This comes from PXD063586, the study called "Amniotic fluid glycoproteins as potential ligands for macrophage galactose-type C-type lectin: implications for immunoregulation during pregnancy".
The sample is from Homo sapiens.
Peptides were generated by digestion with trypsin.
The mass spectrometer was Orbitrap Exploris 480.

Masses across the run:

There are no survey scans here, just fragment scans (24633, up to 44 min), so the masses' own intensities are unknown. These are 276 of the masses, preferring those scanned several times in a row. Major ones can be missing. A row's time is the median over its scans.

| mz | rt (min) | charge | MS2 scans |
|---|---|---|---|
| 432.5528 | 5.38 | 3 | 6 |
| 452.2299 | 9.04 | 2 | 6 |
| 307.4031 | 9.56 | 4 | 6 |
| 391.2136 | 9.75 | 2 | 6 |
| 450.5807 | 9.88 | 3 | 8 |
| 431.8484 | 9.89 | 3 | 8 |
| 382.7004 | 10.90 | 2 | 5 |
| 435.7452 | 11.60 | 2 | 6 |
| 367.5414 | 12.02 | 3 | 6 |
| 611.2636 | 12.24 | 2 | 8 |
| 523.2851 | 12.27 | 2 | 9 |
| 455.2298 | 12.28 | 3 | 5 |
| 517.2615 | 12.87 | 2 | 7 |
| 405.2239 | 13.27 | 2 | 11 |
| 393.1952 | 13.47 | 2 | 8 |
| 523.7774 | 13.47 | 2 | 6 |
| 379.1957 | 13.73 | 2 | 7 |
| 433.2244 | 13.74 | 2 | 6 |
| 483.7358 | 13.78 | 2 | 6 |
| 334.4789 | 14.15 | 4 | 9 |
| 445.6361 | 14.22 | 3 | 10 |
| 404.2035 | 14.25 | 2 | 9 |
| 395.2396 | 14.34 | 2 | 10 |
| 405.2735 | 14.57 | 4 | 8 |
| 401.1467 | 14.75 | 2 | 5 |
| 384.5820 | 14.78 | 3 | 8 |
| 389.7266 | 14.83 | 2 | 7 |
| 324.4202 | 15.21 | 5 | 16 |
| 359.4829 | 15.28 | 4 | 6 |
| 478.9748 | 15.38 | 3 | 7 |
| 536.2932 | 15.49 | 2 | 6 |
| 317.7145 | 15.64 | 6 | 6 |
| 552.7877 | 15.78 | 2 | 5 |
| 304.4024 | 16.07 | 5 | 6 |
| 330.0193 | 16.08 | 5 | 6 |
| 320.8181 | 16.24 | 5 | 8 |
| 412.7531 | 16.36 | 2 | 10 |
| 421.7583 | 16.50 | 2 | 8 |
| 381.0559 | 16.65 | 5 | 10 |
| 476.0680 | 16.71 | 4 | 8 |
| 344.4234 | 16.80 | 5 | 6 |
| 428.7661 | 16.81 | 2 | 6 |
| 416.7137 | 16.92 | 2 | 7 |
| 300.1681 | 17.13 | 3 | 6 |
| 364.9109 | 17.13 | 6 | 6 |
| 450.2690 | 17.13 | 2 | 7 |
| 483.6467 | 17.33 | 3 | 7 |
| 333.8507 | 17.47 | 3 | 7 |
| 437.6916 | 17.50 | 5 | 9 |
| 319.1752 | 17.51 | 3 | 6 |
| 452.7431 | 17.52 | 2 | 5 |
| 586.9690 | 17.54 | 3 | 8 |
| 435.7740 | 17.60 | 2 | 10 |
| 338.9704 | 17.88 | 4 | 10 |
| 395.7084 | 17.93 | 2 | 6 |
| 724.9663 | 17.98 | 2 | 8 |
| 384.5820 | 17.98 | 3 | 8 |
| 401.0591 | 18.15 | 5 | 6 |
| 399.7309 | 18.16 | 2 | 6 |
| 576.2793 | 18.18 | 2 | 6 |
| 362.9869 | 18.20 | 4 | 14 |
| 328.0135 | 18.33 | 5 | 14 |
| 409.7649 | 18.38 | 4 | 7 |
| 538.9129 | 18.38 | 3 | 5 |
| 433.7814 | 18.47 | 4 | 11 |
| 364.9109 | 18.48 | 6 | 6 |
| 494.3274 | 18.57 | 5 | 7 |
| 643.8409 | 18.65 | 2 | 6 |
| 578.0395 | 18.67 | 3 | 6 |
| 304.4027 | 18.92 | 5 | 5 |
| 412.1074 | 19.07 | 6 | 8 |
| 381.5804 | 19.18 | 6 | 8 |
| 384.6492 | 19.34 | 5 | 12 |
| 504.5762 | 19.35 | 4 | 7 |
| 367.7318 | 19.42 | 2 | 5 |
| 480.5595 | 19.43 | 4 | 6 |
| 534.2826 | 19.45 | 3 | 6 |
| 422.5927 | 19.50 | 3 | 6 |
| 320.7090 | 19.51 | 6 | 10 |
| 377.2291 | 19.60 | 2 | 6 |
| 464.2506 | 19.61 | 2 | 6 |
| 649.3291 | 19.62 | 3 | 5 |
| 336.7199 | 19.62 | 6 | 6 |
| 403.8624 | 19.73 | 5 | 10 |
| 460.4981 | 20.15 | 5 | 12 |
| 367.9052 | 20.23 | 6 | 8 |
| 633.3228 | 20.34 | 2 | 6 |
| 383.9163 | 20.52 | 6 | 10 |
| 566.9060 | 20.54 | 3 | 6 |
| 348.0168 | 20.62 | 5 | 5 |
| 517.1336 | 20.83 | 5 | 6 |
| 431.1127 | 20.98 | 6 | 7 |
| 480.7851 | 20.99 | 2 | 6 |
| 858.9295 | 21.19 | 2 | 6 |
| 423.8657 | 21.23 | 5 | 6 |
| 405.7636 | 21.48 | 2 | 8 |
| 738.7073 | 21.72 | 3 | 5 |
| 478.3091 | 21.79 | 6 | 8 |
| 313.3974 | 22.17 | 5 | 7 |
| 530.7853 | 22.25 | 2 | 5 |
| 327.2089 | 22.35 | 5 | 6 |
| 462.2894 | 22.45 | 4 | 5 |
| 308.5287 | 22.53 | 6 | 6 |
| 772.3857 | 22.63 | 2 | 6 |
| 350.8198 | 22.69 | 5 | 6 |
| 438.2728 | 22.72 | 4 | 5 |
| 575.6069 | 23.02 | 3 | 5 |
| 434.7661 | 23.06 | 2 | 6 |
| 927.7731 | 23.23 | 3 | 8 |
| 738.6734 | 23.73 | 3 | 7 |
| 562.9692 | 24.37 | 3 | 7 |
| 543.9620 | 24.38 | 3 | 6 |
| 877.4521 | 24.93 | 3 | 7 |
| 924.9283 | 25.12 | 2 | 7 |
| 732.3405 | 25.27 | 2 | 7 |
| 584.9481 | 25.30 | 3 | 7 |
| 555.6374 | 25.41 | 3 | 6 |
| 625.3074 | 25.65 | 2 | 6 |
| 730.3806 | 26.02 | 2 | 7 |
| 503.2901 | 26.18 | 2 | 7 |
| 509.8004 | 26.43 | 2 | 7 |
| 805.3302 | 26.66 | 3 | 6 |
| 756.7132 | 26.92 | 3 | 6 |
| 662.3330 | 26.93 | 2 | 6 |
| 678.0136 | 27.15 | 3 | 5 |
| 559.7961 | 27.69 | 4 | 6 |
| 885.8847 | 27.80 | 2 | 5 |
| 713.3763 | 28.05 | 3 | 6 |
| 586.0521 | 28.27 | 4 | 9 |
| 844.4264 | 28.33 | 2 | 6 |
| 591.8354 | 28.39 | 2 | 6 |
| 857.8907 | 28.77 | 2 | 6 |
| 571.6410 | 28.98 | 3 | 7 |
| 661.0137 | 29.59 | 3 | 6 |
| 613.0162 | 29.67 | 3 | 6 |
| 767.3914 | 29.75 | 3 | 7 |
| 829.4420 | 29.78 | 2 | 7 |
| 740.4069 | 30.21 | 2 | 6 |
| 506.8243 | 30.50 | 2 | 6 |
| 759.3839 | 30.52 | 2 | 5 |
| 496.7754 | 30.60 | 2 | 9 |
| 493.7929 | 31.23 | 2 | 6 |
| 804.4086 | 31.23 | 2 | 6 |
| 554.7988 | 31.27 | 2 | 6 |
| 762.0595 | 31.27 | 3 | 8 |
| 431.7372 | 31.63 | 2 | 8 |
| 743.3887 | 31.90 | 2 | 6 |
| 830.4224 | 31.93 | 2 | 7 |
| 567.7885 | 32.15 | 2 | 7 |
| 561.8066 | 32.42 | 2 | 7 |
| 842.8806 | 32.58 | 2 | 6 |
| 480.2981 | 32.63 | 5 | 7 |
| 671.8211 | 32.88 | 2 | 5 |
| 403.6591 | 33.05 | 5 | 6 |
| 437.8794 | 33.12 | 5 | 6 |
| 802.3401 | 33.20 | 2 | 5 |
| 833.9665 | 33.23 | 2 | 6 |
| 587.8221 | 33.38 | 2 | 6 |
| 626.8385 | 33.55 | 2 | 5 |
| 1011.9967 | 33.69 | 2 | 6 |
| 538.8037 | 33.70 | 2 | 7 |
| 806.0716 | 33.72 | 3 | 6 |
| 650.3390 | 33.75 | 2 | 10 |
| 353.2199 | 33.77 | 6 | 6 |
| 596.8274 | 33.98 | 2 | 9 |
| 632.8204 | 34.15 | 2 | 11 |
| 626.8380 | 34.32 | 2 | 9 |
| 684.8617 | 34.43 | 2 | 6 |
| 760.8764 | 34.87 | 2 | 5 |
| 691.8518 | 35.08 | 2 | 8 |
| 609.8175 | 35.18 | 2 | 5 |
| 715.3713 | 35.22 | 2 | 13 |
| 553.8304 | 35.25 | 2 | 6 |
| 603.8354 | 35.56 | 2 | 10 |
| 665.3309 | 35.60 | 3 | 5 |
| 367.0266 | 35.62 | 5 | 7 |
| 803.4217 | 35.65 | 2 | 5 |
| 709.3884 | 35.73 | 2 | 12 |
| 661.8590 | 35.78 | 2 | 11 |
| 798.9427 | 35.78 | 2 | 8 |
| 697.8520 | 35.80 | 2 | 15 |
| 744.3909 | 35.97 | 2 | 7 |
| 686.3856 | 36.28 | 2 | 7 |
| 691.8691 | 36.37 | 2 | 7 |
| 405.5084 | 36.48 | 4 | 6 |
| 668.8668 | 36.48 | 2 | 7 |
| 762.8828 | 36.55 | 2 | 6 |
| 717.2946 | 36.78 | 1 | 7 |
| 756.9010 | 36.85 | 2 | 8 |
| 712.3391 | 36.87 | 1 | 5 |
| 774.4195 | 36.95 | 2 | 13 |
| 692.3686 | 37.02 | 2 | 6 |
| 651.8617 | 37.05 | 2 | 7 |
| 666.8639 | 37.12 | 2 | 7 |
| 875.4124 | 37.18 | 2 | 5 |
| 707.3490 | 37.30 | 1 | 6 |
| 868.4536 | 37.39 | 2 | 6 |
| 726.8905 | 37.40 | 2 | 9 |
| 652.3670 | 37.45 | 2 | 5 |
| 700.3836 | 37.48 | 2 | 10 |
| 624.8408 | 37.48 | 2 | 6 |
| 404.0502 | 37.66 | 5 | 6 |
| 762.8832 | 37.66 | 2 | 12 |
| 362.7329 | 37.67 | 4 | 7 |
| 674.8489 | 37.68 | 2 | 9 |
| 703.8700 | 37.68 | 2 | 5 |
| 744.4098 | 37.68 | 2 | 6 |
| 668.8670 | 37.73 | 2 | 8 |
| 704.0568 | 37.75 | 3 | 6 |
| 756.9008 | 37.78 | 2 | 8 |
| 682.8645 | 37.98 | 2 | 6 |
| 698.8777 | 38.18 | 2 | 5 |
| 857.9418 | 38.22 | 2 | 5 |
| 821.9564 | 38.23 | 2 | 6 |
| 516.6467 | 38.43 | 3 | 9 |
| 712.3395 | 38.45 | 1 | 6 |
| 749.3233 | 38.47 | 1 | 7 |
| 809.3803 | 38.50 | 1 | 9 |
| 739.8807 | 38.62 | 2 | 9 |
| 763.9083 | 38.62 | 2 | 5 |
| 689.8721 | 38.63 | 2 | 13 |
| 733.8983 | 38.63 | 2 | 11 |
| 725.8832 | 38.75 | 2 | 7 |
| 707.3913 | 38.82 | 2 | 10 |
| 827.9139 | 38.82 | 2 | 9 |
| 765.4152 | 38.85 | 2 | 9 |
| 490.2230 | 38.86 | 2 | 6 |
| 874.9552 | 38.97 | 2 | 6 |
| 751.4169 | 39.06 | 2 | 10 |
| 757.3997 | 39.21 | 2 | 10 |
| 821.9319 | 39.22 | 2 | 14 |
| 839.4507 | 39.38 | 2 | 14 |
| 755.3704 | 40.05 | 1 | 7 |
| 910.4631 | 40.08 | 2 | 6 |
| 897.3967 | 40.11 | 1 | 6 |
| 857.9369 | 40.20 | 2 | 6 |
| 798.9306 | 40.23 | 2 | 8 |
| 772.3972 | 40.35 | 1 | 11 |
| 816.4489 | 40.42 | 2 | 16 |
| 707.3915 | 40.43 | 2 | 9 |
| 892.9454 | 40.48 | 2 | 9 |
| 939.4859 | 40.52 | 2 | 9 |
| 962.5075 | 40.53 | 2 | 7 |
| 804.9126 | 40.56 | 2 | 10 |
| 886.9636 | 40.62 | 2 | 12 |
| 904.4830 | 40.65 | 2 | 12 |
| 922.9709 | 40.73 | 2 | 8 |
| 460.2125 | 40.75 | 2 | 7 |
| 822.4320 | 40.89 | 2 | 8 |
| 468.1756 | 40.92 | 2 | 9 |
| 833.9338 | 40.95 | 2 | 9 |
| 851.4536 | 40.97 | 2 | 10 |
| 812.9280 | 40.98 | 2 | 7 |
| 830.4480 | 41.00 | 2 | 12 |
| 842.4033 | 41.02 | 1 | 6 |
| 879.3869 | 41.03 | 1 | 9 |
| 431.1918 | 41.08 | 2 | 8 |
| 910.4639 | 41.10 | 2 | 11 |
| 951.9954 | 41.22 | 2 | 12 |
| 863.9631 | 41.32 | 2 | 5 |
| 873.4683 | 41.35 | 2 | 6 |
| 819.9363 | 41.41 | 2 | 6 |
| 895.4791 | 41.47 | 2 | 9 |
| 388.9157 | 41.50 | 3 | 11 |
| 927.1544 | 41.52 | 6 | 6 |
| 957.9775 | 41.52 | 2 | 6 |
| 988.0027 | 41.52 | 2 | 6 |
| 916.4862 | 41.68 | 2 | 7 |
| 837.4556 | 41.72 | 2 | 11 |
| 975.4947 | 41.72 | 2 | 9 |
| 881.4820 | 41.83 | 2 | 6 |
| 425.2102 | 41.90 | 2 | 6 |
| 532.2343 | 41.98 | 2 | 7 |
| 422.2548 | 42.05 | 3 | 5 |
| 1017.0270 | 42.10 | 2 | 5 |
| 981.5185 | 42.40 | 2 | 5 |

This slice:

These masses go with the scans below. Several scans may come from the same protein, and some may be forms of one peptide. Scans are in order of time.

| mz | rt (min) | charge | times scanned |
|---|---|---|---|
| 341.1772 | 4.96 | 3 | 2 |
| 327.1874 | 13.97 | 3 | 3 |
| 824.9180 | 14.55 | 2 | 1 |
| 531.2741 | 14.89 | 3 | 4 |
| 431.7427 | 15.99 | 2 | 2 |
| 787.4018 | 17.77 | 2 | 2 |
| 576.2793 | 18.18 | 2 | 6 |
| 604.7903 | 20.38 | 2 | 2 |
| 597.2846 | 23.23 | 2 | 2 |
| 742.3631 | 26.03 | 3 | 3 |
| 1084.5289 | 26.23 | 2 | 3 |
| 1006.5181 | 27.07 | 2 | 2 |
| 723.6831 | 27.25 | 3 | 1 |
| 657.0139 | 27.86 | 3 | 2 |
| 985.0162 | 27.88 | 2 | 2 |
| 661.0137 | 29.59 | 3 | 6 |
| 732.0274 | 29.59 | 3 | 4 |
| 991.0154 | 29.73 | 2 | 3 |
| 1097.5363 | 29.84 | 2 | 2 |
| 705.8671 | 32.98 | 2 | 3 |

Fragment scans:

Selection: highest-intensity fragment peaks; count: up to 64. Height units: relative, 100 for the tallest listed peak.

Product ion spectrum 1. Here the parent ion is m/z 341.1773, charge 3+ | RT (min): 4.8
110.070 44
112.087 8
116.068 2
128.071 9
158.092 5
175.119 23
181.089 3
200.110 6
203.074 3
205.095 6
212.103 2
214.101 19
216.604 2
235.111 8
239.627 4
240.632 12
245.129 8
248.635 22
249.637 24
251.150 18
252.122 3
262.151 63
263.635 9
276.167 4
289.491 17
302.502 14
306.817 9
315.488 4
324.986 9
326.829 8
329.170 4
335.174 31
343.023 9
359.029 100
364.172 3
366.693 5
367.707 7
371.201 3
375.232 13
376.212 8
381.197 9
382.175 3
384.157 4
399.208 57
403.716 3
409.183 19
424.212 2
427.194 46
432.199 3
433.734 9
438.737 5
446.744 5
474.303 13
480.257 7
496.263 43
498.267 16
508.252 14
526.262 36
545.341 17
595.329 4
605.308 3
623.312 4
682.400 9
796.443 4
Peaks accounted for:
mz,ion
110.070,H immonium
112.087,R-NH3 immonium
128.071,a1
158.092,y1-NH3
175.119,y1
200.110,y3^2
205.095,b3-H2O^2
214.101,b3^2
239.627,y4-H2O^2
248.635,y4^2
251.150,y6^3
262.151,y2
263.635,b4^2
289.491,y7^3
335.174,prec-H2O^3
367.707,y6-NH3^2
371.201,internal DRV
381.197,y3-H2O
399.208,y3
409.183,b3-H2O
427.194,b3
433.734,y7^2
496.263,y4
498.267,a4
508.252,b4-H2O
526.262,b4
595.329,y5
605.308,b5-H2O
623.312,b5
Interpretation: [Delta:H(2)C(2)]-EDRVPHSR - probable, 90%
Protein: Fibronectin (FN1, P02751)

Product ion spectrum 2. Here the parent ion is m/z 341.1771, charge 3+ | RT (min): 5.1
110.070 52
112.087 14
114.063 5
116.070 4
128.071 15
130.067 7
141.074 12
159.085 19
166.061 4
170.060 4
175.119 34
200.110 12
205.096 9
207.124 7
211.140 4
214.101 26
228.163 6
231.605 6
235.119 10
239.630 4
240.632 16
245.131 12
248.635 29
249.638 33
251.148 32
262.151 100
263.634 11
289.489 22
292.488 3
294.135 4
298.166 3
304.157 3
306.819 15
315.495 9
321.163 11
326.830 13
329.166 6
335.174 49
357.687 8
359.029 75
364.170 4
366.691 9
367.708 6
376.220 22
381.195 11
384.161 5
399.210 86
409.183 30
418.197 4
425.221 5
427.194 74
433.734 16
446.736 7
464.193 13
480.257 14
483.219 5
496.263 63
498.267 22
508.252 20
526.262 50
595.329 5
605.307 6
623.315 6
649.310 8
The same precursor as scan 1 and at about the same time. Recurring here: that scan's y3, y3^2, y4, y4^2, y5, y6^3, y7^2 and y7^3.
Peaks accounted for:
mz,ion
110.070,H immonium
112.087,R-NH3 immonium
128.071,a1
175.119,y1
200.110,y3^2
205.096,b3-H2O^2
207.124,internal PH-CO
214.101,b3^2
235.119,internal PH
239.630,y4-H2O^2
248.635,y4^2
251.148,y6^3
262.151,y2
263.634,b4^2
289.489,y7^3
298.166,y5^2
335.174,prec-H2O^3
367.708,y6-NH3^2
376.220,y6^2
381.195,y3-H2O
399.210,y3
409.183,b3-H2O
425.221,y7-NH3^2
427.194,b3
433.734,y7^2
496.263,y4
498.267,a4
508.252,b4-H2O
526.262,b4
595.329,y5
605.307,b5-H2O
623.315,b5
Interpretation: [Delta:H(2)C(2)]-EDRVPHSR - probable, 90%
Protein: Fibronectin (FN1, P02751)

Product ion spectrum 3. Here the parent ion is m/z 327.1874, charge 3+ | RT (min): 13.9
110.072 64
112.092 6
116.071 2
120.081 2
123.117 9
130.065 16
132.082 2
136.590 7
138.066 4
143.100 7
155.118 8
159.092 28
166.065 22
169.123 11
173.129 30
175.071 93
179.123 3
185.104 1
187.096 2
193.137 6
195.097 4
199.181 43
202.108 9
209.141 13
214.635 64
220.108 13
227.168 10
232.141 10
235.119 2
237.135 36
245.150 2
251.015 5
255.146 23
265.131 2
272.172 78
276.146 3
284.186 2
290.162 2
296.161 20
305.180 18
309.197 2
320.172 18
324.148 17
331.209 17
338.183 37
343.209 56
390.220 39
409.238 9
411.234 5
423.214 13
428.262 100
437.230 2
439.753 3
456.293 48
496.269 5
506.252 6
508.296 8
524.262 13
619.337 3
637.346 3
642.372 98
Peaks accounted for:
mz,ion
110.072,H immonium
136.590,y2^2
159.092,W immonium
173.129,a2
209.141,internal VH-CO
237.135,internal VH
255.146,y2-NH3
272.172,y2
320.172,b3-H2O
324.148,internal HW
338.183,b3
343.209,y3
390.220,y6^2
423.214,internal VHW
437.230,internal HWI
439.753,y7^2
456.293,y4
496.269,a4
506.252,b4-H2O
524.262,b4
619.337,b5-H2O
637.346,b5
642.372,y5
Interpretation: TVHWIAPR - confident, 99%
Protein: Fibronectin (FN1, P02751)

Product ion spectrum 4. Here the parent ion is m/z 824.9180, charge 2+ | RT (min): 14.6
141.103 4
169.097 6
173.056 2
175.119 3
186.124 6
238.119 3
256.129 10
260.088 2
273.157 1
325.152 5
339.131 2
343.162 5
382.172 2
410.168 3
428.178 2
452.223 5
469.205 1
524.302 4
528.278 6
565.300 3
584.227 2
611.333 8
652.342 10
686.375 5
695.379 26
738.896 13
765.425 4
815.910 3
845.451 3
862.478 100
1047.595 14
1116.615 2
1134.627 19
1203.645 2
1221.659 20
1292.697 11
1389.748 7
Peaks accounted for:
mz,ion
141.103,internal PA-CO
169.097,internal PA
173.056,b2
175.119,y1
238.119,internal SPA-H2O
256.129,internal SPA
260.088,b3
273.157,internal SK[Carbamidomethyl]
339.131,b4-H2O
343.162,internal SPAS
410.168,b5-H2O
428.178,b5
452.223,y3
524.302,y8^2
528.278,internal PASSK[Carbamidomethyl]
584.227,b7-H2O
611.333,y10^2
652.342,y5
686.375,y12-H2O^2
695.379,y12^2
738.896,y13^2
765.425,y6
815.910,prec-H2O^2
845.451,y7-NH3
862.478,y7
1047.595,y8
1116.615,y9-H2O
1134.627,y9
1203.645,y10-H2O
1221.659,y10
1292.697,y11
1389.748,y12
Interpretation: GDSPASSK[Carbamidomethyl]PISINYR - probable, 90%
Protein: Fibronectin (FN1, P02751)

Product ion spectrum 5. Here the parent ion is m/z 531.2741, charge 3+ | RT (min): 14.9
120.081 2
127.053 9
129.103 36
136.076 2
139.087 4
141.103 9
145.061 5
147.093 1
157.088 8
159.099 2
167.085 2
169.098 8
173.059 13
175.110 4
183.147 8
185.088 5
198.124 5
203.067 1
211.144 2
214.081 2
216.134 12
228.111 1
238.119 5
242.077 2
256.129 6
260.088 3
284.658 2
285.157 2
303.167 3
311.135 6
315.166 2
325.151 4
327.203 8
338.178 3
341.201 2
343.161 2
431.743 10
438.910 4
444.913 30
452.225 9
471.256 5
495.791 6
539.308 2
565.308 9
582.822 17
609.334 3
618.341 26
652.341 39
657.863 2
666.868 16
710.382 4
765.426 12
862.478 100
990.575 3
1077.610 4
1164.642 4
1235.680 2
Relative to scan 4, this peptide measures about 57.02 Da lighter. The peaks in common include scan 4's b3, y3, y5, y6 and y7. Shifted by that mass, divided by the ion's charge: that scan's y8 to 990.575, y8^2 to 495.791, y9 to 1077.610, y10 to 1164.642, y10^2 to 582.822.
Peaks accounted for:
mz,ion
136.076,Y immonium
141.103,internal PA-CO
145.061,a2
169.098,internal PA
183.147,internal PI-CO
198.124,internal SK-H2O
203.067,internal DS
211.144,internal PI
216.134,internal SK
238.119,internal SPA-H2O
242.077,b3-H2O
256.129,internal SPA
260.088,b3
285.157,internal SSK-H2O
303.167,internal SSK
315.166,internal SIN
343.161,internal SPAS
431.743,y7^2
444.913,y12^3
452.225,y3
471.256,internal PASSK
495.791,y8^2
539.308,y9^2
565.308,y4
582.822,y10^2
609.334,y11-H2O^2
618.341,y11^2
652.341,y5
657.863,y12-H2O^2
666.868,y12^2
710.382,y13^2
765.426,y6
862.478,y7
990.575,y8
1077.610,y9
1164.642,y10
1235.680,y11
Interpretation: GDSPASSKPISINYR - confident, 99%
Protein: Fibronectin (FN1, P02751)

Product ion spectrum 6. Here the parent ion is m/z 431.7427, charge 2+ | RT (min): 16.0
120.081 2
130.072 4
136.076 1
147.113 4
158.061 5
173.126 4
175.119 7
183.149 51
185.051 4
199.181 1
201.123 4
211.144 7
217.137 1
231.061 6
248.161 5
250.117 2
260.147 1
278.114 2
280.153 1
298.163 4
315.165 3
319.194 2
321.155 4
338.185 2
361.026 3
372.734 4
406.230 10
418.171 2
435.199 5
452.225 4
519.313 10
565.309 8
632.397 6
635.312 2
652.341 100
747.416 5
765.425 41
Relative to scan 5, this peptide measures about 729.33 Da lighter. The peaks in common include scan 5's y3, y4, y5 and y6.
Peaks accounted for:
mz,ion
136.076,Y immonium
175.119,y1
183.149,a2
201.123,internal IS
211.144,b2
250.117,internal NY-CO
278.114,internal NY
315.165,internal SIN
321.155,y2-NH3
338.185,y2
435.199,y3-NH3
452.225,y3
565.309,y4
635.312,y5-NH3
652.341,y5
747.416,y6-H2O
765.425,y6
Interpretation: PISINYR - confident, 99%
Protein: Fibronectin (FN1, P02751)

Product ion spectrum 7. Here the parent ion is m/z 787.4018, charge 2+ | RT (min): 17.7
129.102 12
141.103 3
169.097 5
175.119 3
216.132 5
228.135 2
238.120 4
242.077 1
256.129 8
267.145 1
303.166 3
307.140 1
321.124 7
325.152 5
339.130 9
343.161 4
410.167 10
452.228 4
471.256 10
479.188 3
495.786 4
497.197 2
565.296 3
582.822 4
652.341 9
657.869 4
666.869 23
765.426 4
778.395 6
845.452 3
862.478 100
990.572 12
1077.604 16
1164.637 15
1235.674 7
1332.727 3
Against scan 5, this peptide measures about 18.01 Da lighter. Recurring here: scan 5's y7, y8, y8^2, y9, y10, y10^2, y11 and y12^2. Shifted by that mass: that scan's b3 to 242.077.
Peaks accounted for:
mz,ion
141.103,internal PA-CO
169.097,internal PA
175.119,y1
216.132,internal SK
228.135,internal IN
238.120,internal SPA-H2O
242.077,b3
256.129,internal SPA
303.166,internal SSK
339.130,b4
343.161,internal SPAS
410.167,b5
452.228,y3
471.256,internal PASSK
479.188,b6-H2O
495.786,y8^2
497.197,b6
582.822,y10^2
652.341,y5
666.869,y12^2
765.426,y6
778.395,prec-H2O^2
845.452,y7-NH3
862.478,y7
990.572,y8
1077.604,y9
1164.637,y10
1235.674,y11
1332.727,y12
Interpretation: GD[Dehydrated]SPASSKPISINYR - possible, 50%; alternatively GDS[Dehydrated]PASSKPISINYR - possible, 40%
Too few site-determining ions to place the modification firmly.
Protein: Fibronectin (FN1, P02751)

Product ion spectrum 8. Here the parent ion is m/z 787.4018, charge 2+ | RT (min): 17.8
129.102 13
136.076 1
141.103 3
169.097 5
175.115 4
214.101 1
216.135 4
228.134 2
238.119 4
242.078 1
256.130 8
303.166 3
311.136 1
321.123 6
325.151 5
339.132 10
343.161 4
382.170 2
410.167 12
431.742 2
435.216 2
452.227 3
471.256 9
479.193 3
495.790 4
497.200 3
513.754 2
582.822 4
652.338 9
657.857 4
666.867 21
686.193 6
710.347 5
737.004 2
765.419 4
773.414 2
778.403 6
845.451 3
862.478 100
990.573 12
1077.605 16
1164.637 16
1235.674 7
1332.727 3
Compared with scan 5, the neutral mass is about 18.01 Da lighter. Shared peaks include scan 5's y7^2, y8, y8^2, y9, y10, y10^2, y11 and y12^2. Shifted by that mass: scan 5's b3 to 242.078.
Peaks accounted for:
mz,ion
136.076,Y immonium
141.103,internal PA-CO
169.097,internal PA
216.135,internal SK
228.134,internal IN
238.119,internal SPA-H2O
242.078,b3
256.130,internal SPA
303.166,internal SSK
311.136,a4
321.123,b4-H2O
339.132,b4
343.161,internal SPAS
382.170,a5
410.167,b5
431.742,y7^2
452.227,y3
471.256,internal PASSK
479.193,b6-H2O
495.790,y8^2
497.200,b6
582.822,y10^2
652.338,y5
657.857,y12-H2O^2
666.867,y12^2
765.419,y6
778.403,prec-H2O^2
845.451,y7-NH3
862.478,y7
990.573,y8
1077.605,y9
1164.637,y10
1235.674,y11
1332.727,y12
Interpretation: GD[Dehydrated]SPASSKPISINYR - possible, 50%; alternatively GDS[Dehydrated]PASSKPISINYR - possible, 40%
Too few site-determining ions to place the modification firmly.
Protein: Fibronectin (FN1, P02751)

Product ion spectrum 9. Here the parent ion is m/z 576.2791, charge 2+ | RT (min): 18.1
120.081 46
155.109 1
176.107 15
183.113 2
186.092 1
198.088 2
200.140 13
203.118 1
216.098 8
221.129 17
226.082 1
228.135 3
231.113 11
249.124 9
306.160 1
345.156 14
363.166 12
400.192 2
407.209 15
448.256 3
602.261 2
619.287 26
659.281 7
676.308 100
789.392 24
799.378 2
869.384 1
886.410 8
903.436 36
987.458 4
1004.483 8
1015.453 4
Peaks accounted for:
mz,ion
120.081,F immonium
198.088,internal TN-H2O
200.140,internal NI-CO
216.098,internal TN
221.129,a2
228.135,internal NI
231.113,b2-H2O
249.124,b2
306.160,y2
345.156,b3-H2O
363.166,b3
407.209,y3
602.261,y5-NH3
619.287,y5
659.281,y6-NH3
676.308,y6
789.392,y7
886.410,y8-NH3
903.436,y8
987.458,y9-NH3
1004.483,y9
Interpretation: FTNIGPDTMR - confident, 99%
Protein: Fibronectin (FN1, P02751)

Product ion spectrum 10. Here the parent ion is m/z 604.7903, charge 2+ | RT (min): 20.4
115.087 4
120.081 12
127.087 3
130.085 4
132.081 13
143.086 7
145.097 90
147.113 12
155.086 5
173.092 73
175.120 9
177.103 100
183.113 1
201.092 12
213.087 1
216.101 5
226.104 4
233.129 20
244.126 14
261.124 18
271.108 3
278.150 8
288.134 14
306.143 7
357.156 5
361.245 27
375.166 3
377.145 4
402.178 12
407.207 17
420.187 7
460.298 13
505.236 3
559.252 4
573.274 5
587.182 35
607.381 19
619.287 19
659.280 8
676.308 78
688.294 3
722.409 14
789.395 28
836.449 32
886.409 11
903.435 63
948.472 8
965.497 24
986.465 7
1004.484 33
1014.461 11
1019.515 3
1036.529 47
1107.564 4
Relative to scan 9, the neutral mass is about 57.02 Da heavier. Recurring here: scan 9's y3, y5, y6, y7 and y9. Moved by the same mass: scan 9's b2 to 306.143, b3 to 420.187.
Peaks accounted for:
mz,ion
120.081,F immonium
175.120,y1
177.103,a1
213.087,internal PD
278.150,a2
288.134,b2-H2O
306.143,b2
402.178,b3-H2O
407.207,y3
420.187,b3
619.287,y5
659.280,y6-NH3
676.308,y6
789.395,y7
986.465,y9-H2O
1004.484,y9
Interpretation: [Carbamidomethyl]-FTNIGPDTMR - probable, 85%; alternatively something unlisted - unlikely, 15%
Protein: Fibronectin (FN1, P02751)

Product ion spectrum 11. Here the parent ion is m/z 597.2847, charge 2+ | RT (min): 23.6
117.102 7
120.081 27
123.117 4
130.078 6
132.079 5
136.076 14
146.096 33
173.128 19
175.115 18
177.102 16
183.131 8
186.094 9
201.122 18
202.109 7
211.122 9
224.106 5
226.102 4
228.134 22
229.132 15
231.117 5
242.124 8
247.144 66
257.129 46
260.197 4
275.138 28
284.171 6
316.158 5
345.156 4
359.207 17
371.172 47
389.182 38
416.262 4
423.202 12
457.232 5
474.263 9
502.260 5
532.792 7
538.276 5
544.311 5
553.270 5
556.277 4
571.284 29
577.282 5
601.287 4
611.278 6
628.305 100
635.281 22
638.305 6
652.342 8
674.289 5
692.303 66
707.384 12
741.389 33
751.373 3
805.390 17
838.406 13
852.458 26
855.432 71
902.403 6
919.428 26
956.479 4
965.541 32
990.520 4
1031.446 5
Peaks accounted for:
mz,ion
120.081,F immonium
146.096,a1
228.134,internal NI
247.144,a2
257.129,b2-H2O
275.138,b2
359.207,y3-CH4SO
371.172,b3-H2O
389.182,b3
423.202,y3
502.260,b4
571.284,y5-CH4SO
628.305,y6-CH4SO
635.281,y5
674.289,y6-H2O
692.303,y6
741.389,y7-CH4SO
805.390,y7
855.432,y8-CH4SO
902.403,y8-NH3
919.428,y8
956.479,y9-CH4SO
Interpretation: [Delta:H(2)C(2)]-FTNIGPDTM[Oxidation]R - probable, 90%
Protein: Fibronectin (FN1, P02751)

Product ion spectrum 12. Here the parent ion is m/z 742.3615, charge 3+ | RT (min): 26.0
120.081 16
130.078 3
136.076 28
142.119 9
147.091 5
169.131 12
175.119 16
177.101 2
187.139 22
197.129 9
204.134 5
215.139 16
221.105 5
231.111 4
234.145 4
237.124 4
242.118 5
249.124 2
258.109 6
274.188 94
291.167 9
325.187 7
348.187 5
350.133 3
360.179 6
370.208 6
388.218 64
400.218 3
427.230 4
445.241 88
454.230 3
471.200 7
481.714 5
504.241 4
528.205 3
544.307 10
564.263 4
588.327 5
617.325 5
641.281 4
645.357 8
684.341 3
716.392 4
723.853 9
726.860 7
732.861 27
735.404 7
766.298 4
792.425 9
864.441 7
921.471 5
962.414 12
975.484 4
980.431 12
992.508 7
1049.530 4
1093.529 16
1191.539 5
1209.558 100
Peaks accounted for: -
Interpretation: no peptide assigned

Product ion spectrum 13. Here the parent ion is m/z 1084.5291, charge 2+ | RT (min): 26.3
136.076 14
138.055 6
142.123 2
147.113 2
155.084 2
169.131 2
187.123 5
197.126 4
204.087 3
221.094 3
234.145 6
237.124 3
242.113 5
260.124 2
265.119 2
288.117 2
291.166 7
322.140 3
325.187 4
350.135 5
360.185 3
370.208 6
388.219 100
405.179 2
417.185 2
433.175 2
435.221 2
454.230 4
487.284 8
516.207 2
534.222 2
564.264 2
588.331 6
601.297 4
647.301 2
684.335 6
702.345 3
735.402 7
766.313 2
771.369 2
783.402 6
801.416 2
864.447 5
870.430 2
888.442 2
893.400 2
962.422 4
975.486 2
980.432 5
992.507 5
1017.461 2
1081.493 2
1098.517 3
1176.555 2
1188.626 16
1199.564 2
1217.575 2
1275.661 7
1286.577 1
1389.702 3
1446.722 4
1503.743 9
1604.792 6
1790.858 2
Peaks accounted for:
mz,ion
136.076,Y immonium
147.113,y1
197.126,b2-H2O
221.094,internal YG
234.145,y2
237.124,internal TY-CO
242.113,internal PGS
265.119,internal TY
288.117,internal GET
291.166,y3
322.140,internal TYG
325.187,internal PVQ
350.135,internal YGE
370.208,y4-H2O
388.219,y4
405.179,internal QEF
435.221,b4
454.230,internal PVQE
487.284,y5
564.264,b5
588.331,y6
601.297,internal PVQEF
647.301,b6-H2O
702.345,internal PVQEFT
735.402,y7
864.447,y8
893.400,b9
962.422,b10-H2O
975.486,y9-NH3
980.432,b10
992.507,y9
1176.555,b12
1188.626,y11
1275.661,y12
1389.702,y13
1446.722,y14
1503.743,y15
1604.792,y16
1790.858,y18
Interpretation: ITYGETGGNSPVQEFTVPGSK - confident, 99%
Protein: Fibronectin (FN1, P02751)

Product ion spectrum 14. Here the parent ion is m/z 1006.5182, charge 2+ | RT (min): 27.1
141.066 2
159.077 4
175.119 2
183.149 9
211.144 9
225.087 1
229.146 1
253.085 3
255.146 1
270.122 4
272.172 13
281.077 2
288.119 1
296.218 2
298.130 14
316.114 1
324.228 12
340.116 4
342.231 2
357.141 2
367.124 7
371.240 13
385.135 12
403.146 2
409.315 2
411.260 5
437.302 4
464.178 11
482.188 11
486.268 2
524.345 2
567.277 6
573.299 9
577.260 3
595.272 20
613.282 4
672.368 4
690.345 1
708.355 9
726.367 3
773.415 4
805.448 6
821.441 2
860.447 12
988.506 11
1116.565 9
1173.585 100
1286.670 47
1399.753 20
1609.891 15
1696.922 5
Peaks accounted for:
mz,ion
175.119,y1
183.149,internal PL-CO
211.144,internal PL
255.146,y2-NH3
272.172,y2
288.119,a2
316.114,b2
324.228,internal PLL
371.240,y3
385.135,b3-H2O
403.146,b3
411.260,internal SPLL
482.188,b4-H2O
486.268,y4
573.299,y5
595.272,b5-H2O
613.282,b5
672.368,y6
708.355,b6-H2O
726.367,b6
773.415,y7
805.448,y15^2
821.441,b7-H2O
860.447,y8
988.506,y9
1116.565,y10
1173.585,y11
1286.670,y12
1399.753,y13
1609.891,y15
1696.922,y16
Interpretation: EE[Carbamidomethyl]SPLLIGQQSTVSDVPR - unlikely, 30%; alternatively [Carbamidomethyl]-EESPLLIGQQSTVSDVPR - unlikely, 25%; alternatively E[Carbamidomethyl]ESPLLIGQQSTVSDVPR - unlikely, 25%; alternatively something unlisted - unlikely, 20%
Too few site-determining ions to place the modification firmly.
Protein: Fibronectin (FN1, P02751), if the peptide is right

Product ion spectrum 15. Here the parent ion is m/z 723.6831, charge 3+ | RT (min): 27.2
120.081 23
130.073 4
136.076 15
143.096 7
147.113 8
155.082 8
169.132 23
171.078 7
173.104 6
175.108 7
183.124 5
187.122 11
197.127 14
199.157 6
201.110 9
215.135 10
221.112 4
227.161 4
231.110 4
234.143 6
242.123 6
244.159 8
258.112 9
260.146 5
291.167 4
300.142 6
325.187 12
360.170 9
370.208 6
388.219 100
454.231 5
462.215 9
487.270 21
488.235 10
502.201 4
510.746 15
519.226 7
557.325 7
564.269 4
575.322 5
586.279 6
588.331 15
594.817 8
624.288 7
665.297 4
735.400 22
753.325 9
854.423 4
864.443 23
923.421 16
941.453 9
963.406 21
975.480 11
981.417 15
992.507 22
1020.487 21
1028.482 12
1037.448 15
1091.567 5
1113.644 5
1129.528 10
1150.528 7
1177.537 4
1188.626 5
Relative to scan 13, this peptide measures about 0.98 Da heavier. Recurring here: that scan's y2, y3, y4, y6, y7, y8, y9 and y11. Moved by the same mass: that scan's b10 to 981.417, b12 to 1177.537.
Peaks accounted for:
mz,ion
120.081,F immonium
136.076,Y immonium
147.113,y1
155.082,internal PG
197.127,b2-H2O
215.135,b2
234.143,y2
291.167,y3
325.187,internal PVQ
370.208,y4-H2O
388.219,y4
454.231,internal PVQE
488.235,y9-NH3^2
564.269,b5
588.331,y6
594.817,y11^2
735.400,y7
864.443,y8
963.406,b10-H2O
975.480,y9-NH3
981.417,b10
992.507,y9
1028.482,y20^2
1091.567,y10
1177.537,b12
1188.626,y11
Interpretation: ITYGETGGN[Deamidated]SPVQEFTVPGSK - probable, 90%
Protein: Fibronectin (FN1, P02751)

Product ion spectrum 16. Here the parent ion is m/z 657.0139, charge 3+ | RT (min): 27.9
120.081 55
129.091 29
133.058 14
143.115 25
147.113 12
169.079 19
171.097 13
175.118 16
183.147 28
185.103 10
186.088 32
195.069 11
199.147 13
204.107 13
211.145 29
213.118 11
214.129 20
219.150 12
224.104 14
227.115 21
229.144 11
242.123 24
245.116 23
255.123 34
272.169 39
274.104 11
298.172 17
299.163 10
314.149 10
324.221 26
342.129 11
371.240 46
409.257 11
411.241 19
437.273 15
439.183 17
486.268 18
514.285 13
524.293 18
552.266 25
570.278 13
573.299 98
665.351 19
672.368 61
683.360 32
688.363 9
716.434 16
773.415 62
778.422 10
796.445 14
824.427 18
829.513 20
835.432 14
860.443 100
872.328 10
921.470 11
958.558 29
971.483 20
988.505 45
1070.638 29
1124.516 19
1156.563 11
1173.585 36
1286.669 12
Peaks accounted for:
mz,ion
175.118,y1
186.088,internal GQ
211.145,internal PL
245.116,a2
272.169,y2
342.129,b3-H2O
371.240,y3
439.183,b4-H2O
486.268,y4
552.266,b5-H2O
570.278,b5
573.299,y5
665.351,b6-H2O
672.368,y6
683.360,b6
773.415,y7
796.445,b7
860.443,y8
971.483,y9-NH3
988.505,y9
1156.563,y11-NH3
1173.585,y11
1286.669,y12
Interpretation: E[Methyl]ESPLLIGQQSTVSDVPR - possible, 45%; alternatively EE[Methyl]SPLLIGQQSTVSDVPR - possible, 45%
Too few site-determining ions to place the modification firmly.
Protein: Fibronectin (FN1, P02751)

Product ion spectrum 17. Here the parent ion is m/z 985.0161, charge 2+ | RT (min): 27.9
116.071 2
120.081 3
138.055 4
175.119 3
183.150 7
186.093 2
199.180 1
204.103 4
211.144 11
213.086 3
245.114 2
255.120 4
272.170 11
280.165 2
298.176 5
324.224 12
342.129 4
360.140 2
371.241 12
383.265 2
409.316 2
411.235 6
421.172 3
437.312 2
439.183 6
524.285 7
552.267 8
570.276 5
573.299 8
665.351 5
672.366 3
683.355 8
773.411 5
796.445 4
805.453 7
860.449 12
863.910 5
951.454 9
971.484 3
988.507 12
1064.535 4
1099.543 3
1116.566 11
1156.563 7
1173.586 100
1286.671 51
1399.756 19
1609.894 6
Peaks accounted for:
mz,ion
116.071,a1
175.119,y1
183.150,internal PL-CO
211.144,internal PL
245.114,a2
272.170,y2
280.165,internal SPL-H2O
298.176,internal SPL
342.129,b3-H2O
360.140,b3
371.241,y3
437.312,internal PLLI
439.183,b4-H2O
552.267,b5-H2O
570.276,b5
573.299,y5
665.351,b6-H2O
672.366,y6
683.355,b6
773.411,y7
796.445,b7
805.453,y15^2
860.449,y8
971.484,y9-NH3
988.507,y9
1099.543,y10-NH3
1116.566,y10
1156.563,y11-NH3
1173.586,y11
1286.671,y12
1399.756,y13
1609.894,y15
Interpretation: E[Methyl]ESPLLIGQQSTVSDVPR - possible, 45%; alternatively EE[Methyl]SPLLIGQQSTVSDVPR - possible, 45%
Too few site-determining ions to place the modification firmly.
Protein: Fibronectin (FN1, P02751)

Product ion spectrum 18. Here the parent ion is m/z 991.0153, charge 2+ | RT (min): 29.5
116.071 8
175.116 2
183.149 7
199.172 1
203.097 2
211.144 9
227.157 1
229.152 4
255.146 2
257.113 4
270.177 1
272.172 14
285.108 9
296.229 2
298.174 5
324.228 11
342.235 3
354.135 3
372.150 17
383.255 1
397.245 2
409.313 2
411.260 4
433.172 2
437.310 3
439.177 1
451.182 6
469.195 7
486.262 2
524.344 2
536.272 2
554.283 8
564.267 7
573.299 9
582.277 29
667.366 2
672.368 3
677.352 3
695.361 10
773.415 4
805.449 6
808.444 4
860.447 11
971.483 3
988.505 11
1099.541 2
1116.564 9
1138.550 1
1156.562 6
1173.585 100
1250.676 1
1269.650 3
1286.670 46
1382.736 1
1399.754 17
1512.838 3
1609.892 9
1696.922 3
Peaks accounted for:
mz,ion
175.116,y1
183.149,internal PL-CO
211.144,internal PL
255.146,y2-NH3
257.113,a2
272.172,y2
285.108,b2
298.174,internal SPL
324.228,internal PLL
411.260,internal SPLL
437.310,internal PLLI
451.182,b4-H2O
469.195,b4
486.262,y4
554.283,a5
564.267,b5-H2O
573.299,y5
582.277,b5
667.366,a6
672.368,y6
677.352,b6-H2O
695.361,b6
773.415,y7
805.449,y15^2
808.444,b7
860.447,y8
971.483,y9-NH3
988.505,y9
1099.541,y10-NH3
1116.564,y10
1156.562,y11-NH3
1173.585,y11
1269.650,y12-NH3
1286.670,y12
1382.736,y13-NH3
1399.754,y13
1512.838,y14
1609.892,y15
1696.922,y16
Interpretation: [Delta:H(2)C(2)]-EESPLLIGQQSTVSDVPR - probable, 85%; alternatively something unlisted - unlikely, 15%
Protein: Fibronectin (FN1, P02751)

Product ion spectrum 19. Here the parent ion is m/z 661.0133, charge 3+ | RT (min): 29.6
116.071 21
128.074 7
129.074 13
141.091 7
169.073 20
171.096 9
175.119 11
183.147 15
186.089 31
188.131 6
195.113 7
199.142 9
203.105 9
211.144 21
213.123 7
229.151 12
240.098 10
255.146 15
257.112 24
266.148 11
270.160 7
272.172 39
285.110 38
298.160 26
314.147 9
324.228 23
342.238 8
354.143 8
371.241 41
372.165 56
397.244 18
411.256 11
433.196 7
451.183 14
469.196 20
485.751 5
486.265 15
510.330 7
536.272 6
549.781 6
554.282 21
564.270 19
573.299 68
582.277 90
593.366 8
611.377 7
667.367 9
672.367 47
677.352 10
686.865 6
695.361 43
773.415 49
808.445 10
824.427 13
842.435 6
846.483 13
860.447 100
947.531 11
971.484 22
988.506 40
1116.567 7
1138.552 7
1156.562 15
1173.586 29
Same neutral mass as scan 18, in a different charge state and at about the same time. Shared peaks include scan 18's y4, y5, y6, y7, y8, y9, y10 and y11.
Peaks accounted for:
mz,ion
175.119,y1
183.147,internal PL-CO
186.089,internal GQ
211.144,internal PL
255.146,y2-NH3
257.112,a2
272.172,y2
285.110,b2
314.147,internal GQQ
324.228,internal PLL
371.241,y3
451.183,b4-H2O
469.196,b4
485.751,y9-H2O^2
486.265,y4
549.781,y10-H2O^2
554.282,a5
564.270,b5-H2O
573.299,y5
582.277,b5
667.367,a6
672.367,y6
677.352,b6-H2O
695.361,b6
773.415,y7
808.445,b7
842.435,y8-H2O
860.447,y8
971.484,y9-NH3
988.506,y9
1116.567,y10
1156.562,y11-NH3
1173.586,y11
Interpretation: [Delta:H(2)C(2)]-EESPLLIGQQSTVSDVPR - probable, 90%
Protein: Fibronectin (FN1, P02751)

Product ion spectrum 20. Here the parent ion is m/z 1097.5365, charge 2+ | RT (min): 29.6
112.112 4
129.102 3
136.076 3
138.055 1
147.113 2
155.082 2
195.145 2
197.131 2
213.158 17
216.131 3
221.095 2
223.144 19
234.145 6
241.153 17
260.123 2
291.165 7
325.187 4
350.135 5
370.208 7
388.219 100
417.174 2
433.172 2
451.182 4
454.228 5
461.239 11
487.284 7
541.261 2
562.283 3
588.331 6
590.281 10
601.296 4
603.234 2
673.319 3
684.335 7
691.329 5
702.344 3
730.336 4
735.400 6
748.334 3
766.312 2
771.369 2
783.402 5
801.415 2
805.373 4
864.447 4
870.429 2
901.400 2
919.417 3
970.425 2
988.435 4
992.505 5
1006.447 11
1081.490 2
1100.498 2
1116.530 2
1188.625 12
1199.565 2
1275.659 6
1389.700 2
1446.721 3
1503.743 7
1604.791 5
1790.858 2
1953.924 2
Against scan 13, the neutral mass is about 26.01 Da heavier. Recurring here: that scan's y9, y11, y12, y13, y14, y15, y16 and y18. Shifted by that mass: scan 13's b4 to 461.239, b5 to 590.281, b9 to 919.417, b10 to 1006.447.
Peaks accounted for:
mz,ion
112.112,a1
129.102,y1-H2O
136.076,Y immonium
147.113,y1
155.082,internal PG
213.158,a2
223.144,b2-H2O
234.145,y2
241.153,b2
291.165,y3
325.187,internal PVQ
350.135,internal YGE
370.208,y4-H2O
388.219,y4
451.182,internal TYGE
454.228,internal PVQE
461.239,b4
487.284,y5
562.283,a5
588.331,y6
590.281,b5
601.296,internal PVQEF
673.319,b6-H2O
691.329,b6
702.344,internal PVQEFT
730.336,b7-H2O
735.400,y7
805.373,b8
864.447,y8
901.400,b9-H2O
919.417,b9
988.435,b10-H2O
992.505,y9
1006.447,b10
1188.625,y11
1275.659,y12
1389.700,y13
1446.721,y14
1503.743,y15
1604.791,y16
1790.858,y18
1953.924,y19
Interpretation: [Delta:H(2)C(2)]-ITYGETGGNSPVQEFTVPGSK - likely, 80%; alternatively something unlisted - unlikely, 20%
Protein: Fibronectin (FN1, P02751), if the peptide is right

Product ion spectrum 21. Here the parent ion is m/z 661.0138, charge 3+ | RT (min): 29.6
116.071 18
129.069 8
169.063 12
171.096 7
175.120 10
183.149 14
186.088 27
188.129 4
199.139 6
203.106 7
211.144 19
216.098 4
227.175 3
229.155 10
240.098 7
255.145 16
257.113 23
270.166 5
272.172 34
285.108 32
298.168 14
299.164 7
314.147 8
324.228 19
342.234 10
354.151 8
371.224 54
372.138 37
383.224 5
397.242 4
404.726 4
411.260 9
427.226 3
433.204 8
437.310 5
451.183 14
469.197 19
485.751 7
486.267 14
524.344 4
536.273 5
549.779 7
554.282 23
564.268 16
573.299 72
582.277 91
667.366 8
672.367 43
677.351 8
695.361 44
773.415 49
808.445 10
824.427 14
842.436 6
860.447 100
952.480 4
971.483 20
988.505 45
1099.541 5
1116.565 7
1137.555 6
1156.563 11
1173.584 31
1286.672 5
Same precursor as scan 19 and at about the same time. Recurring here: scan 19's y4, y5, y6, y7, y8, y9, y10 and y11.
Peaks accounted for:
mz,ion
175.120,y1
183.149,internal PL-CO
186.088,internal GQ
211.144,internal PL
216.098,internal QS
227.175,internal LL
255.145,y2-NH3
257.113,a2
272.172,y2
285.108,b2
314.147,internal GQQ
324.228,internal PLL
372.138,b3
411.260,internal SPLL
437.310,internal PLLI
451.183,b4-H2O
469.197,b4
485.751,y9-H2O^2
486.267,y4
549.779,y10-H2O^2
554.282,a5
564.268,b5-H2O
573.299,y5
582.277,b5
667.366,a6
672.367,y6
677.351,b6-H2O
695.361,b6
773.415,y7
808.445,b7
842.436,y8-H2O
860.447,y8
971.483,y9-NH3
988.505,y9
1099.541,y10-NH3
1116.565,y10
1156.563,y11-NH3
1173.584,y11
1286.672,y12
Interpretation: [Delta:H(2)C(2)]-EESPLLIGQQSTVSDVPR - probable, 90%
Protein: Fibronectin (FN1, P02751)

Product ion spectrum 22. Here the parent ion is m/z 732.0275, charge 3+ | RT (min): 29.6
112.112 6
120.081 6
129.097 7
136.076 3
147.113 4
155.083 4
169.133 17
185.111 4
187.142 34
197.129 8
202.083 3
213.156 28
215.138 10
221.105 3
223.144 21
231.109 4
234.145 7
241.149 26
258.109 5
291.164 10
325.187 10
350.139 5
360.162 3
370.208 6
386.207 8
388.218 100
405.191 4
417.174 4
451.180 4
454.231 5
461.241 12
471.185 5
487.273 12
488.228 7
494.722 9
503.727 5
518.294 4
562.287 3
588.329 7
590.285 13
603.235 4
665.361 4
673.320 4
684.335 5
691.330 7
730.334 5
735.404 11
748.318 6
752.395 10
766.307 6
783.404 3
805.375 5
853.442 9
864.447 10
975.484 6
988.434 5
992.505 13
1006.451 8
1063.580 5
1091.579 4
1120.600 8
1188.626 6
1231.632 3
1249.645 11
Compared with scan 13, this peptide measures about 26.02 Da heavier. Shared peaks include that scan's y2, y3, y4, y6, y7, y8, y9 and y11. Shifted by that mass: scan 13's b4 to 461.241, b5 to 590.285, b10 to 1006.451.
Peaks accounted for:
mz,ion
112.112,a1
120.081,F immonium
136.076,Y immonium
147.113,y1
155.083,internal PG
169.133,internal PV-CO
197.129,internal PV
202.083,internal NS
213.156,a2
223.144,b2-H2O
234.145,y2
258.109,internal QE
291.164,y3
325.187,internal PVQ
370.208,y4-H2O
386.207,b3-H2O
388.218,y4
451.180,internal TYGE
454.231,internal PVQE
461.241,b4
562.287,a5
588.329,y6
590.285,b5
673.320,b6-H2O
691.330,b6
730.334,b7-H2O
735.404,y7
805.375,b8
864.447,y8
975.484,y9-NH3
988.434,b10-H2O
992.505,y9
1006.451,b10
1091.579,y10
1188.626,y11
Interpretation: [Delta:H(2)C(2)]-ITYGETGGNSPVQEFTVPGSK - likely, 80%; alternatively something unlisted - unlikely, 20%
Protein: Fibronectin (FN1, P02751), if the peptide is right

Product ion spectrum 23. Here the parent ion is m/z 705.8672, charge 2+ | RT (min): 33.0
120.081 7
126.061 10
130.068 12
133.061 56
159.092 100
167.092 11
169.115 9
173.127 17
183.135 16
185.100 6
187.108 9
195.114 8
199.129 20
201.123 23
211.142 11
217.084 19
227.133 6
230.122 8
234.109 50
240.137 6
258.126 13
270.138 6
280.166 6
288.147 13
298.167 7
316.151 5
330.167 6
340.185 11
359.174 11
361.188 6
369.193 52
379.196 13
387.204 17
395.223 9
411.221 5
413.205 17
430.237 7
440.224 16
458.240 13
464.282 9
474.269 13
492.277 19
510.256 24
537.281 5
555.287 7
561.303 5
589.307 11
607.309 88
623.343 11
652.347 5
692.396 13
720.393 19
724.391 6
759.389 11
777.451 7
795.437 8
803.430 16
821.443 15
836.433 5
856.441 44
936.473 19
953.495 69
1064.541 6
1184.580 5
Peaks accounted for:
mz,ion
133.061,y1
159.092,W immonium
173.127,a2
195.114,internal PP
201.123,b2
217.084,y2-NH3
234.109,y2
258.126,internal WA
316.151,internal SID
330.167,y3-NH3
359.174,internal TWA
369.193,b3-H2O
379.196,internal PPPS
387.204,b3
413.205,internal PSID
458.240,b4
510.256,internal PPSID
537.281,b5-H2O
607.309,internal PPPSID
623.343,internal PPSIDL
652.347,b6
759.389,y7
836.433,b8
856.441,y8
936.473,y9-NH3
953.495,y9
1064.541,b10
Interpretation: VTWAPPPSIDLTN - confident, 99%
Protein: Fibronectin (FN1, P02751)

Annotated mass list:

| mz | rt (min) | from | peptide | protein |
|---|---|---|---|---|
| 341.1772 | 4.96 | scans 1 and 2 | [Delta:H(2)C(2)]-EDRVPHSR | FN1 |
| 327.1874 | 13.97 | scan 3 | TVHWIAPR | FN1 |
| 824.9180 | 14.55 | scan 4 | GDSPASSK[Carbamidomethyl]PISINYR | FN1 |
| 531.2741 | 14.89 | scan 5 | GDSPASSKPISINYR | FN1 |
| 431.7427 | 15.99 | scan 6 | PISINYR | FN1 |
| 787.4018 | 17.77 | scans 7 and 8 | GD[Dehydrated]SPASSKPISINYR (site uncertain) | FN1 |
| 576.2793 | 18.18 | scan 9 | FTNIGPDTMR | FN1 |
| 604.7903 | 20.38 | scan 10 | [Carbamidomethyl]-FTNIGPDTMR | FN1 |
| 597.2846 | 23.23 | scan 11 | [Delta:H(2)C(2)]-FTNIGPDTM[Oxidation]R | FN1 |
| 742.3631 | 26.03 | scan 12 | not assigned | - |
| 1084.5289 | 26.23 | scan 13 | ITYGETGGNSPVQEFTVPGSK | FN1 |
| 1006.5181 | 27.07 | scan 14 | EE[Carbamidomethyl]SPLLIGQQSTVSDVPR (only a guess) | FN1, if the peptide is right |
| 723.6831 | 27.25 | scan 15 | ITYGETGGN[Deamidated]SPVQEFTVPGSK | FN1 |
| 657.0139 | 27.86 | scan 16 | E[Methyl]ESPLLIGQQSTVSDVPR (site uncertain) | FN1 |
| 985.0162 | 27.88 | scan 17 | E[Methyl]ESPLLIGQQSTVSDVPR (site uncertain) | FN1 |
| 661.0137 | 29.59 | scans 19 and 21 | [Delta:H(2)C(2)]-EESPLLIGQQSTVSDVPR | FN1 |
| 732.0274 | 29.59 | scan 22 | [Delta:H(2)C(2)]-ITYGETGGNSPVQEFTVPGSK (uncertain) | FN1, if the peptide is right |
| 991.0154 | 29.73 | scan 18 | [Delta:H(2)C(2)]-EESPLLIGQQSTVSDVPR | FN1 |
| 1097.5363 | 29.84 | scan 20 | [Delta:H(2)C(2)]-ITYGETGGNSPVQEFTVPGSK (uncertain) | FN1, if the peptide is right |
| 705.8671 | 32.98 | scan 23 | VTWAPPPSIDLTN | FN1 |

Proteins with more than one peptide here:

- Scans 1, 2, 3, 4, 5, 6, 7, 8, 9, 10, 11, 13, 15, 16, 17, 18, 19, 21 and 23: 8 peptides of Fibronectin (FN1, P02751). These scans cover residues 1366-1388, 1466-1473, 1494-1501, 1526-1543, 1571-1591 and 1616-1630 of its 2477 residues. Scans 14, 20 and 22 may belong here too.